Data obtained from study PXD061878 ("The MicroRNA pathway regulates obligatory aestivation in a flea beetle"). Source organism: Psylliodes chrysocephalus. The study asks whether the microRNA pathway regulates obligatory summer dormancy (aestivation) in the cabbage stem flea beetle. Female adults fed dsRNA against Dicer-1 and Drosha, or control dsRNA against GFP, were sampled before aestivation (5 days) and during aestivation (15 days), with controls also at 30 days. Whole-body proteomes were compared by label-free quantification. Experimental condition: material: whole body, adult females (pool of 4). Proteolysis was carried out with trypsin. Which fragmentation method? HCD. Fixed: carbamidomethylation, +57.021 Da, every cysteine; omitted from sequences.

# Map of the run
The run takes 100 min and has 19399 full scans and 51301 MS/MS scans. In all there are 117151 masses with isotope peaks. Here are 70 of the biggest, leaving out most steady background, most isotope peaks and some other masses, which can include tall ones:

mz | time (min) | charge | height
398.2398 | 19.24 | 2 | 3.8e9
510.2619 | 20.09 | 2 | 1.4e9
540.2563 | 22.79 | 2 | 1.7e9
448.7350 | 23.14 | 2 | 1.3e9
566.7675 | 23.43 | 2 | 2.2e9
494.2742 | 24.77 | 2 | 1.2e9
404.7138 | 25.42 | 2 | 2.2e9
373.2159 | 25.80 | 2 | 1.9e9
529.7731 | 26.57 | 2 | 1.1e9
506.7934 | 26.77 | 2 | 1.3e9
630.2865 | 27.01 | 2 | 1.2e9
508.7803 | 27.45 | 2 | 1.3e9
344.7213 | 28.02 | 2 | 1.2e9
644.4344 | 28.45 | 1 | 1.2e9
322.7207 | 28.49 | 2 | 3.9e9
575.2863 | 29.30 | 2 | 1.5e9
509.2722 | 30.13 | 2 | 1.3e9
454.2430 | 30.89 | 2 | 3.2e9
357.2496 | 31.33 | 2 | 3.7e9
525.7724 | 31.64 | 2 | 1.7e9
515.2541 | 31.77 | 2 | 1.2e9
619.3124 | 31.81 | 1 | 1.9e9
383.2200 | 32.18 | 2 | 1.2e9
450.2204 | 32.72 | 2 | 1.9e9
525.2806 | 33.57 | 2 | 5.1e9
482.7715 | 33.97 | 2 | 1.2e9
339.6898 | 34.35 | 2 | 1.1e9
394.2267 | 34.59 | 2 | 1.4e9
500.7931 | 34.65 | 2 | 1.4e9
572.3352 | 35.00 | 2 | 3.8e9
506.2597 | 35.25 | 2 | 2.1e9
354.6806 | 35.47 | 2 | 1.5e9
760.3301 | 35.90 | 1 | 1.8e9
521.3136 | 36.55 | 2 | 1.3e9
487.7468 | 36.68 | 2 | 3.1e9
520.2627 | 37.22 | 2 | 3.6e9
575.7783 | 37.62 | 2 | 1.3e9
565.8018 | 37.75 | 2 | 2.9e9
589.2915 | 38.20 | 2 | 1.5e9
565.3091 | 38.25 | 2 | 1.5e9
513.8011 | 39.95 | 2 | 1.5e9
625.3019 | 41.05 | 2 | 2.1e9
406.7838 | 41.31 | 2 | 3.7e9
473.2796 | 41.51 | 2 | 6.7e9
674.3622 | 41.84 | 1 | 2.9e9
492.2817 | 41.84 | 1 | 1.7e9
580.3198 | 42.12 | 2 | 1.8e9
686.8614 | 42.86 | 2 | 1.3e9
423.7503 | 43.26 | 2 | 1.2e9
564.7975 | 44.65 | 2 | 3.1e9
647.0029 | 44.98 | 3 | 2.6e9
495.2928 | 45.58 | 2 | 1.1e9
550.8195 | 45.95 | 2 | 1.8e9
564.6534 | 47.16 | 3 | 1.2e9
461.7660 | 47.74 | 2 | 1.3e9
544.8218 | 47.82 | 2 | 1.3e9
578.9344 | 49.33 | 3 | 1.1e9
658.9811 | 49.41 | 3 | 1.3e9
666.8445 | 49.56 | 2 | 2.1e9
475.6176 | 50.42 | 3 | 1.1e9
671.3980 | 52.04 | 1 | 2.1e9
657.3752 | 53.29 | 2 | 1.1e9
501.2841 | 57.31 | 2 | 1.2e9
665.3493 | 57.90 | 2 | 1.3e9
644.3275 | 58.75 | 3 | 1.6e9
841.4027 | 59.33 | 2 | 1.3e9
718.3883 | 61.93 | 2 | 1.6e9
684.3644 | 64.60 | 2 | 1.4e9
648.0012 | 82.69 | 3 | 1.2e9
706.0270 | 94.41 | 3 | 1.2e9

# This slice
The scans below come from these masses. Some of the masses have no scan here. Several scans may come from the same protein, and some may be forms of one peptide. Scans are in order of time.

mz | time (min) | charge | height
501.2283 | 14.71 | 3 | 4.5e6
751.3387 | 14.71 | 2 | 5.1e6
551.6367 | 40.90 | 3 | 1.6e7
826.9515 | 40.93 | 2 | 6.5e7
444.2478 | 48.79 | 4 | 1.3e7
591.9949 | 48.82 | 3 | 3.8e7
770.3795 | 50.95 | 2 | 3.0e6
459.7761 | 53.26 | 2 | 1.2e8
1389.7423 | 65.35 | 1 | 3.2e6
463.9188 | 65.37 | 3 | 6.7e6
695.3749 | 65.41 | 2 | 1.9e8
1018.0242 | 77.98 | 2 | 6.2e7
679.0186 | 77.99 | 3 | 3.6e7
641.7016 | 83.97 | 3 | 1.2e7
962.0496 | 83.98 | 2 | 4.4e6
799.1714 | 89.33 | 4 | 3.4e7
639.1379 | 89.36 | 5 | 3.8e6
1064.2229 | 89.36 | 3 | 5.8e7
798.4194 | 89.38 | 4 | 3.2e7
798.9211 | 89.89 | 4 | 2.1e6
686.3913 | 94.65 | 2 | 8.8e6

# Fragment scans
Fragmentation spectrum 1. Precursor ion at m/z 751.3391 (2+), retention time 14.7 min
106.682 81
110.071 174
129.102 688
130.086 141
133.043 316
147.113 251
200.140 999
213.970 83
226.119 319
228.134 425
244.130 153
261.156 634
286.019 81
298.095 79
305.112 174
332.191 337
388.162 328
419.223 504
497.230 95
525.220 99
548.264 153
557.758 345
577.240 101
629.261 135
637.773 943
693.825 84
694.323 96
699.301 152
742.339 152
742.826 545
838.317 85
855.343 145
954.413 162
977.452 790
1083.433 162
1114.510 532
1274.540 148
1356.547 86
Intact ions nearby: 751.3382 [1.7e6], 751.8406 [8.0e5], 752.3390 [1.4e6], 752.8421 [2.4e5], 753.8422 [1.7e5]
ID: NICHGSDAVESANK
P(correct): 99%
Alternatives: none
Protein: Nucleoside diphosphate kinase (PSYICH_LOCUS7384, A0A9P0CVI2)
Fragment assignments:
147.113 y1
261.156 y2
332.191 y3
419.223 y4
548.264 y5
977.452 y10
1114.510 y11
557.758 y11^2
1274.540 y12
637.773 y12^2
694.323 y13^2
228.134 b2
388.162 b3
525.220 b4
855.343 b8
954.413 b9
1083.433 b10
129.102 y1-H2O
130.086 y1-NH3
244.130 y2-NH3
629.261 y12-NH3^2
838.317 b8-NH3
577.240 b11-NH3^2
200.140 a2
497.230 a4
742.339 parent-H2O^2
742.826 parent-NH3^2
298.095 CH internal
110.071 Imm-H
133.043 Imm-C(cam)

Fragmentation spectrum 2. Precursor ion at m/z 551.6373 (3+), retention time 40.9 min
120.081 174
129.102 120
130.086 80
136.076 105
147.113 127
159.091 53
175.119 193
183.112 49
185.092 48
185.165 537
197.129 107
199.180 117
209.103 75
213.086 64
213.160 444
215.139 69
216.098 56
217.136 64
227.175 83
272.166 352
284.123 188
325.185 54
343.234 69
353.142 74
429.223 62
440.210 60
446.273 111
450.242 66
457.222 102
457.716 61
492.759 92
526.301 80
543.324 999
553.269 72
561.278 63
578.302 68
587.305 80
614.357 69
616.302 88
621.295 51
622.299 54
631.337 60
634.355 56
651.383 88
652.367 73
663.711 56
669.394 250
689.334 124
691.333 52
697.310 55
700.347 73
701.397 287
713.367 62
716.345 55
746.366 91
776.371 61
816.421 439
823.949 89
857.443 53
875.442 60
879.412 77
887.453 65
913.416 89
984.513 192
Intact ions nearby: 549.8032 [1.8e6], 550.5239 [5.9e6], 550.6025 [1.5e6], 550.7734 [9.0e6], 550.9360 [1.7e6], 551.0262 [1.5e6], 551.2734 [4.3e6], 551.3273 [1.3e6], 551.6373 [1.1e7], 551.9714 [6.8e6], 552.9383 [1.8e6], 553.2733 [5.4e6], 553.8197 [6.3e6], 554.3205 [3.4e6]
ID: VLLGATNPADSAPGTIR
P(correct): 99%
Alternatives: none
Protein: Nucleoside diphosphate kinase (PSYICH_LOCUS7384, A0A9P0CVI2)
Fragment assignments:
175.119 y1
446.273 y4
543.324 y5
272.166 y5^2
614.357 y6
701.397 y7
816.421 y8
887.453 y9
984.513 y10
492.759 y10^2
213.160 b2
669.394 b7
526.301 y5-NH3
651.383 b7-H2O
652.367 b7-NH3
185.165 a2
197.129 TI-H2O internal
199.180 LL-CO internal
215.139 TI internal
216.098 TN internal
227.175 LL internal
284.123 PAD internal

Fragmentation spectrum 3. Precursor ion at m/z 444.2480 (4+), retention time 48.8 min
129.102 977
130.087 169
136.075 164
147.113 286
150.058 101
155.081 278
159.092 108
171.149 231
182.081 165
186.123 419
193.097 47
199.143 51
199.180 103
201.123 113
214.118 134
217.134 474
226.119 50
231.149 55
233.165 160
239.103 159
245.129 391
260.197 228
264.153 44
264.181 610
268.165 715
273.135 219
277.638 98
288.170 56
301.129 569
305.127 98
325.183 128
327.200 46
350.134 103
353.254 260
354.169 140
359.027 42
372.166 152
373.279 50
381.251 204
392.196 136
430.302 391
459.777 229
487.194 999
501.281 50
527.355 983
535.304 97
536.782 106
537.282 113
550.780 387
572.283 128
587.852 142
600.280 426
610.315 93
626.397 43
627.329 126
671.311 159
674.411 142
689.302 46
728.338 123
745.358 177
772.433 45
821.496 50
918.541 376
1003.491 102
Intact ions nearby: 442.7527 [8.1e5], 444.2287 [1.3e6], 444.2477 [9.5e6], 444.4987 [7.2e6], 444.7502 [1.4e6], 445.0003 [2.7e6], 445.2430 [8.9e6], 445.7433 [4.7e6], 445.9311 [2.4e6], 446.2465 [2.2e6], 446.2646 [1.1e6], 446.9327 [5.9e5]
ID: HYADLAGKPFFPGLIK
P(correct): 99%
Alternatives: none
Protein: Nucleoside diphosphate kinase (PSYICH_LOCUS7384, A0A9P0CVI2)
Fragment assignments:
147.113 y1
260.197 y2
373.279 y3
430.302 y4
527.355 y5
264.181 y5^2
821.496 y7
918.541 y8
459.777 y8^2
587.852 y11^2
301.129 b2
372.166 b3
487.194 b4
600.280 b5
671.311 b6
728.338 b7
550.780 b10^2
129.102 y1-H2O
130.087 y1-NH3
273.135 a2
572.283 a5
155.081 PG internal
186.123 GK internal
217.134 PF-CO internal
245.129 PF internal
268.165 PGL internal
350.134 YAD internal
381.251 PGLI internal
392.196 PFF internal
136.075 Imm-Y

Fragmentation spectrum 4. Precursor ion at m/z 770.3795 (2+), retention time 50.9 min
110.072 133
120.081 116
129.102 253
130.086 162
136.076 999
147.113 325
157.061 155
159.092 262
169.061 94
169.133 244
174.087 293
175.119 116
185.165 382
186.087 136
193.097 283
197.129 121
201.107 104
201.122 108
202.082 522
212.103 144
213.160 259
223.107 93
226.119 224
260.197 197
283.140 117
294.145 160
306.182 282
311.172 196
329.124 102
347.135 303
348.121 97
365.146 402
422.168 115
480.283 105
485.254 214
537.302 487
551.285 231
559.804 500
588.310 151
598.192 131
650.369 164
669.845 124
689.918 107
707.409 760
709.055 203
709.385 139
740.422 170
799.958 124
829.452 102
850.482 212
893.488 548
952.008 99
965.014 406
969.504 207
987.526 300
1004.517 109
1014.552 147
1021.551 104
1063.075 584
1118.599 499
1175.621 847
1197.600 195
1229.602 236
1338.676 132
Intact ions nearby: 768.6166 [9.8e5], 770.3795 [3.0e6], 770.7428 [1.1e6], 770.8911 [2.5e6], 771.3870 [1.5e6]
ID: NSYGPQWGIGGYIK
P(correct): 90%
Alternatives: none
Protein: Uncharacterized protein (PSYICH_LOCUS7615, A0A9P0CVT3)
Fragment assignments:
147.113 y1
260.197 y2
480.283 y4
537.302 y5
707.409 y7
893.488 y8
1021.551 y9
1118.599 y10
559.804 y10^2
1175.621 y11
588.310 y11^2
1338.676 y12
669.845 y12^2
202.082 b2
365.146 b3
422.168 b4
129.102 y1-H2O
130.086 y1-NH3
1004.517 y9-NH3
551.285 y10-NH3^2
347.135 b3-H2O
348.121 b3-NH3
174.087 a2
226.119 PQ internal
283.140 GPQ internal
485.254 QWGI internal
136.076 Imm-Y
159.092 Imm-W

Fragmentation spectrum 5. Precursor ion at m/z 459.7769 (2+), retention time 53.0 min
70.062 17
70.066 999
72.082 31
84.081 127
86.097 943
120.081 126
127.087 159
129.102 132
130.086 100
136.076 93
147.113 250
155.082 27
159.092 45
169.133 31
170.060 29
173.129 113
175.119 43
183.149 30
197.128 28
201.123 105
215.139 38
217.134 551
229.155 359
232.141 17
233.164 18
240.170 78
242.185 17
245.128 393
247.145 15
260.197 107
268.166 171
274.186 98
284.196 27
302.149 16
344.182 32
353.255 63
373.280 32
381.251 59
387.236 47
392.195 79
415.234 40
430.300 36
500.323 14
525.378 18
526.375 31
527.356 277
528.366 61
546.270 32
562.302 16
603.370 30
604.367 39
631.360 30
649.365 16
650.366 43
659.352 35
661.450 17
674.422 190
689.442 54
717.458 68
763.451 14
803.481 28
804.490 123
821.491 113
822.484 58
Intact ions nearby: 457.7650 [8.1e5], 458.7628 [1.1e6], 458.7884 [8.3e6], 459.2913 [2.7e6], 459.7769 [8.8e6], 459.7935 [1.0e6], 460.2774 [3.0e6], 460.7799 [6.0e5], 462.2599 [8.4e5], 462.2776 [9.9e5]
Compared with scan 3, this peptide measures about 855.42 Da lighter. The peaks in common include that scan's y1, y2, y3, y4, y5 and y7.
ID: PFFPGLIK
P(correct): 99%
Alternatives: none
Protein: Nucleoside diphosphate kinase (PSYICH_LOCUS7384, A0A9P0CVI2)
Fragment assignments:
147.113 y1
260.197 y2
373.280 y3
430.300 y4
527.356 y5
674.422 y6
821.491 y7
245.128 b2
392.195 b3
546.270 b5
659.352 b6
129.102 y1-H2O
130.086 y1-NH3
242.185 y2-H2O
217.134 a2
631.360 a6
127.087 PG-CO internal
155.082 PG internal
268.166 PGL internal
284.196 GLI internal
302.149 FPG internal
381.251 PGLI internal
415.234 FPGL internal
70.066 Imm-P
84.081 Imm-K-NH3
86.097 Imm-L/I
120.081 Imm-F

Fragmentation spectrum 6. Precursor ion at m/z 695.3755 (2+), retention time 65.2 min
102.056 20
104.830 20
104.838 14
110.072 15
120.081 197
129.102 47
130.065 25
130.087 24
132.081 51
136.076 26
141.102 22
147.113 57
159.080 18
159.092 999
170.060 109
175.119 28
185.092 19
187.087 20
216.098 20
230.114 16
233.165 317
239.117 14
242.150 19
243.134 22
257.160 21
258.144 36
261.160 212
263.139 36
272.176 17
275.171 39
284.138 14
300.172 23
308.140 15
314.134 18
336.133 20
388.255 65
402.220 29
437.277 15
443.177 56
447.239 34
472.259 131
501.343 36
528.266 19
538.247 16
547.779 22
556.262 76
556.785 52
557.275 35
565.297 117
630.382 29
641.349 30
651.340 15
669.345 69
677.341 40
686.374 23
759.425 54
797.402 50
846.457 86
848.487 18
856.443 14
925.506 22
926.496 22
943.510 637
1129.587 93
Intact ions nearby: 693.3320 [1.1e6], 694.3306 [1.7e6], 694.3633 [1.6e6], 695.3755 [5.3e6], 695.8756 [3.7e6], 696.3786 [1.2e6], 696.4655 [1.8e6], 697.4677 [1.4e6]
ID: FLWPSEELLQK
P(correct): 99%
Alternatives: none
Protein: Nucleoside diphosphate kinase (PSYICH_LOCUS7384, A0A9P0CVI2)
Fragment assignments:
147.113 y1
275.171 y2
388.255 y3
501.343 y4
630.382 y5
759.425 y6
846.457 y7
943.510 y8
472.259 y8^2
1129.587 y9
565.297 y9^2
261.160 b2
447.239 b3
129.102 y1-H2O
130.087 y1-NH3
257.160 y2-H2O
258.144 y2-NH3
925.506 y8-H2O
556.785 y9-NH3^2
233.165 a2
686.374 parent-H2O^2
185.092 PS internal
242.150 LQ internal
243.134 EL internal
272.176 LW-CO internal
284.138 WP internal
300.172 LW internal
314.134 PSE internal
443.177 PSEE internal
556.262 PSEEL internal
669.345 PSEELL internal
102.056 Imm-E
120.081 Imm-F
159.092 Imm-W

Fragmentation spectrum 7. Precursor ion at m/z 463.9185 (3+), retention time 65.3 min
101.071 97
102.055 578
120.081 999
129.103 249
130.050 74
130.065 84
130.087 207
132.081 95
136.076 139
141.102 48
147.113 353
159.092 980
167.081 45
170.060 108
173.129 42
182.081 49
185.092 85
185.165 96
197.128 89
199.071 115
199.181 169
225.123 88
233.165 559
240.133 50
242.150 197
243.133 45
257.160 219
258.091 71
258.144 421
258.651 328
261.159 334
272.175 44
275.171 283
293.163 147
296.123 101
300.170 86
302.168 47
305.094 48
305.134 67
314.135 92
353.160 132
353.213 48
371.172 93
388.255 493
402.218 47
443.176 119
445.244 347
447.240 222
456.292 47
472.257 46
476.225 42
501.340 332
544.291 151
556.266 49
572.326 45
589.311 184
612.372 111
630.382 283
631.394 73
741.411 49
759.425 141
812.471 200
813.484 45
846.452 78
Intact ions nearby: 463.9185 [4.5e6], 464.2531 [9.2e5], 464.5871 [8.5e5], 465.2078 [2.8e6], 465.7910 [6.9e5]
The same neutral mass as scan 6, at another charge and at about the same time. The peaks in common include scan 6's y1, y2, y3, y4, y5, y6, y7 and y8^2.
ID: FLWPSEELLQK
P(correct): 99%
Alternatives: none
Protein: Nucleoside diphosphate kinase (PSYICH_LOCUS7384, A0A9P0CVI2)
Fragment assignments:
147.113 y1
275.171 y2
388.255 y3
501.340 y4
630.382 y5
759.425 y6
846.452 y7
472.257 y8^2
261.159 b2
447.240 b3
544.291 b4
129.103 y1-H2O
130.087 y1-NH3
257.160 y2-H2O
258.144 y2-NH3
612.372 y5-H2O
741.411 y6-H2O
233.165 a2
167.081 PS-H2O internal
185.092 PS internal
225.123 EL-H2O internal
242.150 LQ internal
243.133 EL internal
272.175 LW-CO internal
296.123 PSE-H2O internal
300.170 LW internal
314.135 PSE internal
353.160 WPS-H2O internal
371.172 WPS internal
443.176 PSEE internal
101.071 Imm-Q
102.055 Imm-E
120.081 Imm-F
159.092 Imm-W

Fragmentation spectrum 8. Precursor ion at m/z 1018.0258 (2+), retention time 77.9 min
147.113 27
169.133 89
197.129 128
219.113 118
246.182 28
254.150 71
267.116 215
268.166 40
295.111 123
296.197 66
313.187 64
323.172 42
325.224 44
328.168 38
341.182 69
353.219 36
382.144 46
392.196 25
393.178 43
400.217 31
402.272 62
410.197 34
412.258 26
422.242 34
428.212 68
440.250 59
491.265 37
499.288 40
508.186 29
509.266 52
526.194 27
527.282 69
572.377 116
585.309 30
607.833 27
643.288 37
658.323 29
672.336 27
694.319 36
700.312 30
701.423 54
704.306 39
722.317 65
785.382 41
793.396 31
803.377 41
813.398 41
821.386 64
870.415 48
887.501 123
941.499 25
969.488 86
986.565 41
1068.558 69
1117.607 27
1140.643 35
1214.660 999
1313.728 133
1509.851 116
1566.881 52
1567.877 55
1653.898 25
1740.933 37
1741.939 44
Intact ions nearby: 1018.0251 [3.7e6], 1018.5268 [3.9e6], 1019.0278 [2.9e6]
ID: YMSSGPVVPMVWEGLGVVK
P(correct): 99%
Alternatives: none
Protein: Nucleoside diphosphate kinase (PSYICH_LOCUS7384, A0A9P0CVI2)
Fragment assignments:
147.113 y1
246.182 y2
402.272 y4
572.377 y6
701.423 y7
887.501 y8
986.565 y9
1117.607 y10
1214.660 y11
607.833 y11^2
1313.728 y12
1509.851 y14
1566.881 y15
1653.898 y16
1740.933 y17
295.111 b2
382.144 b3
526.194 b5
722.317 b7
821.386 b8
508.186 b5-H2O
704.306 b7-H2O
803.377 b8-H2O
267.116 a2
694.319 a7
793.396 a8
169.133 PV-CO internal
197.129 PV internal
254.150 GPV internal
296.197 PVV internal
328.168 VPM internal
341.182 SGPV internal
353.219 GPVV internal
643.288 PMVWE internal
700.312 PMVWEG internal
1567.877 y15 M+1
1741.939 y17 M+1

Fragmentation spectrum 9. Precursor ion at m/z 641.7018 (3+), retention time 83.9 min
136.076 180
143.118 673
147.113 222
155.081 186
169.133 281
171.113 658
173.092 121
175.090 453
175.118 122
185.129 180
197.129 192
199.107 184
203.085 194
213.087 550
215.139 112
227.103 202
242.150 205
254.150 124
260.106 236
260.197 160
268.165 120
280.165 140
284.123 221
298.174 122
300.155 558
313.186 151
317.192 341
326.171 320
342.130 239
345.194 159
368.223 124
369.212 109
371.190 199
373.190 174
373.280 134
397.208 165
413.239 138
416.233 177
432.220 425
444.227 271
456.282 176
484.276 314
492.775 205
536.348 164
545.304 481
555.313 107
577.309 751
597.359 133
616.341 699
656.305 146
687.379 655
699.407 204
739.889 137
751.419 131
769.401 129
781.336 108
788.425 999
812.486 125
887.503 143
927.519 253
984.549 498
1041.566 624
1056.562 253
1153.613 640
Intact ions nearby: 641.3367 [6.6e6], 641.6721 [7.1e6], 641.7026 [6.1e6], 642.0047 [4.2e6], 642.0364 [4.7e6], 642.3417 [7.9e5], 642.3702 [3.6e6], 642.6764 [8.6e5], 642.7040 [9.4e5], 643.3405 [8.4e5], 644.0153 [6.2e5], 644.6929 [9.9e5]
ID: GLEIALATLGPVTAAIDAAR
P(correct): 99%
Alternatives: none
Protein: Uncharacterized protein (PSYICH_LOCUS7615, A0A9P0CVT3)
Fragment assignments:
175.118 y1
317.192 y3
432.220 y4
545.304 y5
616.341 y6
687.379 y7
788.425 y8
887.503 y9
984.549 y10
492.775 y10^2
1041.566 y11
171.113 b2
300.155 b3
413.239 b4
484.276 b5
597.359 b6
143.118 a2
456.282 a5
155.081 GP internal
169.133 PV-CO internal
173.092 AT internal
185.129 IA internal
197.129 PV internal
215.139 TL internal
254.150 GPV internal
268.165 LGP internal
280.165 PVT-H2O internal
298.174 PVT internal
369.212 TLGP internal
371.190 AAID internal
Looks chimeric with: AMGLAPDLPEDLYYLIK (3+), giving y1 147.113, b2 203.085, b3 260.106, y2 260.197, b4 373.190, y3 373.280, b5 444.227, y4 536.348, b7 656.305, y5 699.407, y6 812.486, y7 927.519, y8 1056.562, y9 1153.613

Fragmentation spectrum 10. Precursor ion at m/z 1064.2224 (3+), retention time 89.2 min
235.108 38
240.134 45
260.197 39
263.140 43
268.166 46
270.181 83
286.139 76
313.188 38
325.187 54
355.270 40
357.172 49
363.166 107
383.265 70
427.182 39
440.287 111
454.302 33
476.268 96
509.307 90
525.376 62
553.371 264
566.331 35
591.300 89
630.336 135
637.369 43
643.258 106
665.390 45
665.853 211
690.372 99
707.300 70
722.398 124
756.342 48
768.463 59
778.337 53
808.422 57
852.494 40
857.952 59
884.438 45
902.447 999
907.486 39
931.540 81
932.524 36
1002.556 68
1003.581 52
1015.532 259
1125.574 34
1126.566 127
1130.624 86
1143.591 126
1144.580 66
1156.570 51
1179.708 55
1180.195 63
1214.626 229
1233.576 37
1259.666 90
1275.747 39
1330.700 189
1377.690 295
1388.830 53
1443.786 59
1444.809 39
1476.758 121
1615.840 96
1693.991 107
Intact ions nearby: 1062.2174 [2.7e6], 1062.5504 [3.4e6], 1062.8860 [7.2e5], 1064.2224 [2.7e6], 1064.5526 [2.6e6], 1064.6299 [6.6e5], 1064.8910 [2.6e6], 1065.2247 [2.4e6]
ID: VGIIGISQYAQEALGDVVYAQLPDVDTDLK
P(correct): 99%
Alternatives: none
Protein: Glycine cleavage system H protein (PSYICH_LOCUS9288, A0A9P0GCI5)
Fragment assignments:
260.197 y2
476.268 y4
591.300 y5
690.372 y6
902.447 y8
1015.532 y9
1143.591 y10
1214.626 y11
1377.690 y12
1476.758 y13
270.181 b3
383.265 b4
440.287 b5
553.371 b6
768.463 b8
1002.556 b10
1130.624 b11
1259.666 b12
1330.700 b13
1443.786 b14
1615.840 b16
884.438 y8-H2O
1125.574 y10-H2O
1126.566 y10-NH3
355.270 a4
525.376 a6
235.108 YA internal
263.140 VY internal
286.139 LGD internal
313.188 AQL internal
363.166 QYA internal
427.182 PDVD internal
643.258 PDVDTD internal

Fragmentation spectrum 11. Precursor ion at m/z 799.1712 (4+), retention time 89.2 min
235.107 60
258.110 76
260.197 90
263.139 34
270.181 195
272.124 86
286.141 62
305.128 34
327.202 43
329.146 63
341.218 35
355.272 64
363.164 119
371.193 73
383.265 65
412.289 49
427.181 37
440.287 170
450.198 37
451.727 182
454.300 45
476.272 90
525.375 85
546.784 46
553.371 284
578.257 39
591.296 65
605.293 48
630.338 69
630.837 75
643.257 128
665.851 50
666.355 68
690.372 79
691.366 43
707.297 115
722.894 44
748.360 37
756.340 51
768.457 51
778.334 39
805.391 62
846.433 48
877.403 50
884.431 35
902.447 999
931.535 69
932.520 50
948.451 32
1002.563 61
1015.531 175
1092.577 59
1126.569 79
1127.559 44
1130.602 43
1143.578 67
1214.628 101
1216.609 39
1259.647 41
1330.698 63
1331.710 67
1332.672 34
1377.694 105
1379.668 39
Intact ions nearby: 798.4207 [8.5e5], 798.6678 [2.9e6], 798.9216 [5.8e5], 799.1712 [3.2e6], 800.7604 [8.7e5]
ID: VGIIGISQYAQEALGDVVYAQLPDVDTDLK with an M+3 precursor
P(correct): 99%
Alternatives: none
Protein: Glycine cleavage system H protein (PSYICH_LOCUS9288, A0A9P0GCI5)
Fragment assignments:
260.197 y2
476.272 y4
591.296 y5
690.372 y6
805.391 y7
902.447 y8
451.727 y8^2
1015.531 y9
1214.628 y11
1377.694 y12
270.181 b3
383.265 b4
440.287 b5
553.371 b6
768.457 b8
1002.563 b10
1330.698 b13
884.431 y8-H2O
1126.569 y10-NH3
355.272 a4
412.289 a5
525.375 a6
235.107 YA internal
258.110 QE internal
263.139 VY internal
272.124 GDV internal
286.141 LGD internal
329.146 AQE internal
341.218 GIIG internal
363.164 QYA internal
371.193 EALG internal
427.181 PDVD internal
450.198 SQYA internal
643.257 PDVDTD internal
1331.710 b13 M+1

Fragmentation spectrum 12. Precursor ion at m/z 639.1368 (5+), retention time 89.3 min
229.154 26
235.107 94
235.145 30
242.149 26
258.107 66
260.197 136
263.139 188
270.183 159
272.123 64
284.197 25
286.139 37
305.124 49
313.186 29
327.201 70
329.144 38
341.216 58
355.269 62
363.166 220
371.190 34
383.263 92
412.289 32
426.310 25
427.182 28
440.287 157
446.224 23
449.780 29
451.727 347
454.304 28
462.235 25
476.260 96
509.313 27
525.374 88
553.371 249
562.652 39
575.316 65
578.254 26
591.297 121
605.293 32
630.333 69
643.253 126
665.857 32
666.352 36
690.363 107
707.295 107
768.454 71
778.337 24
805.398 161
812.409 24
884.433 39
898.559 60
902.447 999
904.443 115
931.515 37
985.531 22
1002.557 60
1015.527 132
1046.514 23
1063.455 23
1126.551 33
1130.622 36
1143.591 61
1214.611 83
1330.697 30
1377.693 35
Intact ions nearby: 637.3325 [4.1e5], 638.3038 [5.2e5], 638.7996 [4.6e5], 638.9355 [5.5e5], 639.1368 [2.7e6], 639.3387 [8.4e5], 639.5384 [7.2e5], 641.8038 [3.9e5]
ID: VGIIGISQYAQEALGDVVYAQLPDVDTDLK with an M+1 precursor
P(correct): 99%
Alternatives: none
Protein: Glycine cleavage system H protein (PSYICH_LOCUS9288, A0A9P0GCI5)
Fragment assignments:
260.197 y2
591.297 y5
690.363 y6
805.398 y7
902.447 y8
451.727 y8^2
1015.527 y9
1143.591 y10
1214.611 y11
1377.693 y12
270.183 b3
383.263 b4
440.287 b5
553.371 b6
768.454 b8
931.515 b9
1002.557 b10
1130.622 b11
1330.697 b13
884.433 y8-H2O
1126.551 y10-NH3
985.531 b10-NH3
355.269 a4
412.289 a5
525.374 a6
235.107 YA internal
235.145 VY-CO internal
242.149 QL internal
258.107 QE internal
263.139 VY internal
272.123 GDV internal
284.197 GII internal
286.139 LGD internal
313.186 AQL internal
329.144 AQE internal
341.216 GIIG internal
363.166 QYA internal
371.190 EALG internal
427.182 PDVD internal
462.235 VYAQ internal
643.253 PDVDTD internal

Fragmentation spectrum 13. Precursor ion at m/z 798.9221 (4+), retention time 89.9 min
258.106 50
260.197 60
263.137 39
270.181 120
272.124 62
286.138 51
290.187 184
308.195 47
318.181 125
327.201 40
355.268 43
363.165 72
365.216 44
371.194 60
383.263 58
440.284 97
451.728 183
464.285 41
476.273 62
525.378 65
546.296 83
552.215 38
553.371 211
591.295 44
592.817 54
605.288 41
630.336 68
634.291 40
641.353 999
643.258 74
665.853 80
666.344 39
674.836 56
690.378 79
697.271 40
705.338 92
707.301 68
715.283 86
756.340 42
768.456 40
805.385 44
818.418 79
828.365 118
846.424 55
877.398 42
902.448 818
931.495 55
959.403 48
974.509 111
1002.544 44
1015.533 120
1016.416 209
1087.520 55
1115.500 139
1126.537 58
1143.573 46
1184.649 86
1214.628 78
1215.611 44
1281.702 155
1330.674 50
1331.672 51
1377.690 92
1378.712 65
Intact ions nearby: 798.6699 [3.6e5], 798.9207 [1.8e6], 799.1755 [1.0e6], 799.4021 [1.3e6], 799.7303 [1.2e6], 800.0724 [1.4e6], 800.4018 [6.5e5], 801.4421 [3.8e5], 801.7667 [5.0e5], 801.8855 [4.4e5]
ID: VGIIGISQYAQEALGDVVYAQLPDVDTDLK with an M+2 precursor
P(correct): 99%
Alternatives: none
Protein: Glycine cleavage system H protein (PSYICH_LOCUS9288, A0A9P0GCI5)
Fragment assignments:
260.197 y2
476.273 y4
591.295 y5
690.378 y6
805.385 y7
902.448 y8
451.728 y8^2
1015.533 y9
1143.573 y10
1214.628 y11
1377.690 y12
270.181 b3
383.263 b4
440.284 b5
553.371 b6
768.456 b8
1002.544 b10
1330.674 b13
355.268 a4
525.378 a6
272.124 GDV internal
286.138 LGD internal
363.165 QYA internal
371.194 EALG internal
643.258 PDVDTD internal
1331.672 b13 M+1

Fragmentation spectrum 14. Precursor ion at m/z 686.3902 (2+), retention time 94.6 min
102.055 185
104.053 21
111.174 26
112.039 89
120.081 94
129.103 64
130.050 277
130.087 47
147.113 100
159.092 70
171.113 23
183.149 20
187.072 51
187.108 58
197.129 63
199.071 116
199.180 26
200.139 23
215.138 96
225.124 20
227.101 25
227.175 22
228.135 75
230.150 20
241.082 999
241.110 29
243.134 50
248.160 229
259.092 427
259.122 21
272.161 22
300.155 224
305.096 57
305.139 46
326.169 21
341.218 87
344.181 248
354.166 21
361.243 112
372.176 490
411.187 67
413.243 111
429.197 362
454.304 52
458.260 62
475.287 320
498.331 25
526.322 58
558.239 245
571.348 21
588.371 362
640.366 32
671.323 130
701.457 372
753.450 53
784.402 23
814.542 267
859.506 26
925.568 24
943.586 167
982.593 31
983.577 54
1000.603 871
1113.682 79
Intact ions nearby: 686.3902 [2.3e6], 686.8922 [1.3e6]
ID: [+42.0106]-SEIGEILLNLTK
P(correct): 99%
Alternatives: none
Protein: Uncharacterized protein (PSYICH_LOCUS922, A0A9P0CGQ8)
Fragment assignments:
147.113 y1
248.160 y2
361.243 y3
475.287 y4
588.371 y5
701.457 y6
814.542 y7
943.586 y8
1000.603 y9
1113.682 y10
130.050 b1
259.092 b2
372.176 b3
429.197 b4
558.239 b5
671.323 b6
784.402 b7
129.103 y1-H2O
130.087 y1-NH3
230.150 y2-H2O
458.260 y4-NH3
571.348 y5-NH3
925.568 y8-H2O
982.593 y9-H2O
983.577 y9-NH3
241.082 b2-H2O
354.166 b3-H2O
411.187 b4-H2O
102.055 a1
344.181 a3
171.113 IG internal
187.072 GE internal
197.129 LT-H2O internal
199.180 IL-CO internal
200.139 LN-CO internal
215.138 LT internal
225.124 EI-H2O internal
227.175 IL internal
228.135 LN internal
243.134 EI internal
300.155 EIG internal
341.218 LLN internal
454.304 ILLN internal

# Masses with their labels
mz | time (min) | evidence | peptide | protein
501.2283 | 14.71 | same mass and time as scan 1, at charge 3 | NICHGSDAVESANK | Nucleoside diphosphate kinase (A0A9P0CVI2)
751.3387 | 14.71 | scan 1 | NICHGSDAVESANK | Nucleoside diphosphate kinase (A0A9P0CVI2)
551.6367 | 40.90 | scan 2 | VLLGATNPADSAPGTIR | Nucleoside diphosphate kinase (A0A9P0CVI2)
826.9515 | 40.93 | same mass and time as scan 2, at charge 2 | VLLGATNPADSAPGTIR | Nucleoside diphosphate kinase (A0A9P0CVI2)
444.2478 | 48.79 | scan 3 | HYADLAGKPFFPGLIK | Nucleoside diphosphate kinase (A0A9P0CVI2)
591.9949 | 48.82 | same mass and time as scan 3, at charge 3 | HYADLAGKPFFPGLIK | Nucleoside diphosphate kinase (A0A9P0CVI2)
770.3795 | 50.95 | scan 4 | NSYGPQWGIGGYIK | Uncharacterized protein (A0A9P0CVT3)
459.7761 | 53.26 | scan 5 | PFFPGLIK | Nucleoside diphosphate kinase (A0A9P0CVI2)
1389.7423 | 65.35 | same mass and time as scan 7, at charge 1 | FLWPSEELLQK | Nucleoside diphosphate kinase (A0A9P0CVI2)
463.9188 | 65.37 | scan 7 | FLWPSEELLQK | Nucleoside diphosphate kinase (A0A9P0CVI2)
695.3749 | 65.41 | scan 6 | FLWPSEELLQK | Nucleoside diphosphate kinase (A0A9P0CVI2)
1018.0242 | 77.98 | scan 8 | YMSSGPVVPMVWEGLGVVK | Nucleoside diphosphate kinase (A0A9P0CVI2)
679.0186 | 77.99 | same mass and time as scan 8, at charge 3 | YMSSGPVVPMVWEGLGVVK | Nucleoside diphosphate kinase (A0A9P0CVI2)
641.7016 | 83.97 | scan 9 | GLEIALATLGPVTAAIDAAR | Uncharacterized protein (A0A9P0CVT3)
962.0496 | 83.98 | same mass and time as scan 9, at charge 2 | GLEIALATLGPVTAAIDAAR | Uncharacterized protein (A0A9P0CVT3)
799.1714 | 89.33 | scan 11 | VGIIGISQYAQEALGDVVYAQLPDVDTDLK with an M+3 precursor | Glycine cleavage system H protein (A0A9P0GCI5)
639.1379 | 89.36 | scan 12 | VGIIGISQYAQEALGDVVYAQLPDVDTDLK with an M+1 precursor | Glycine cleavage system H protein (A0A9P0GCI5)
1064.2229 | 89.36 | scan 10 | VGIIGISQYAQEALGDVVYAQLPDVDTDLK | Glycine cleavage system H protein (A0A9P0GCI5)
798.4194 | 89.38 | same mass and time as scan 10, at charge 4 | VGIIGISQYAQEALGDVVYAQLPDVDTDLK | Glycine cleavage system H protein (A0A9P0GCI5)
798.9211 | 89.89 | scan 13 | VGIIGISQYAQEALGDVVYAQLPDVDTDLK with an M+2 precursor | Glycine cleavage system H protein (A0A9P0GCI5)
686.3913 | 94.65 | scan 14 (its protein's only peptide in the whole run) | [+42.0106]-SEIGEILLNLTK | Uncharacterized protein (A0A9P0CGQ8) (rests on one peptide)

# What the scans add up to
- Scans 1, 2, 3, 5, 6, 7 and 8: 6 peptides of Nucleoside diphosphate kinase (PSYICH_LOCUS7384, A0A9P0CVI2). These scans cover residues 99-144, 148-164 and 174-187 of its 212 residues.
- Scans 4 and 9: 2 peptides of Uncharacterized protein (PSYICH_LOCUS7615, A0A9P0CVT3). These scans cover residues 477-496 and 542-555 of its 575 residues.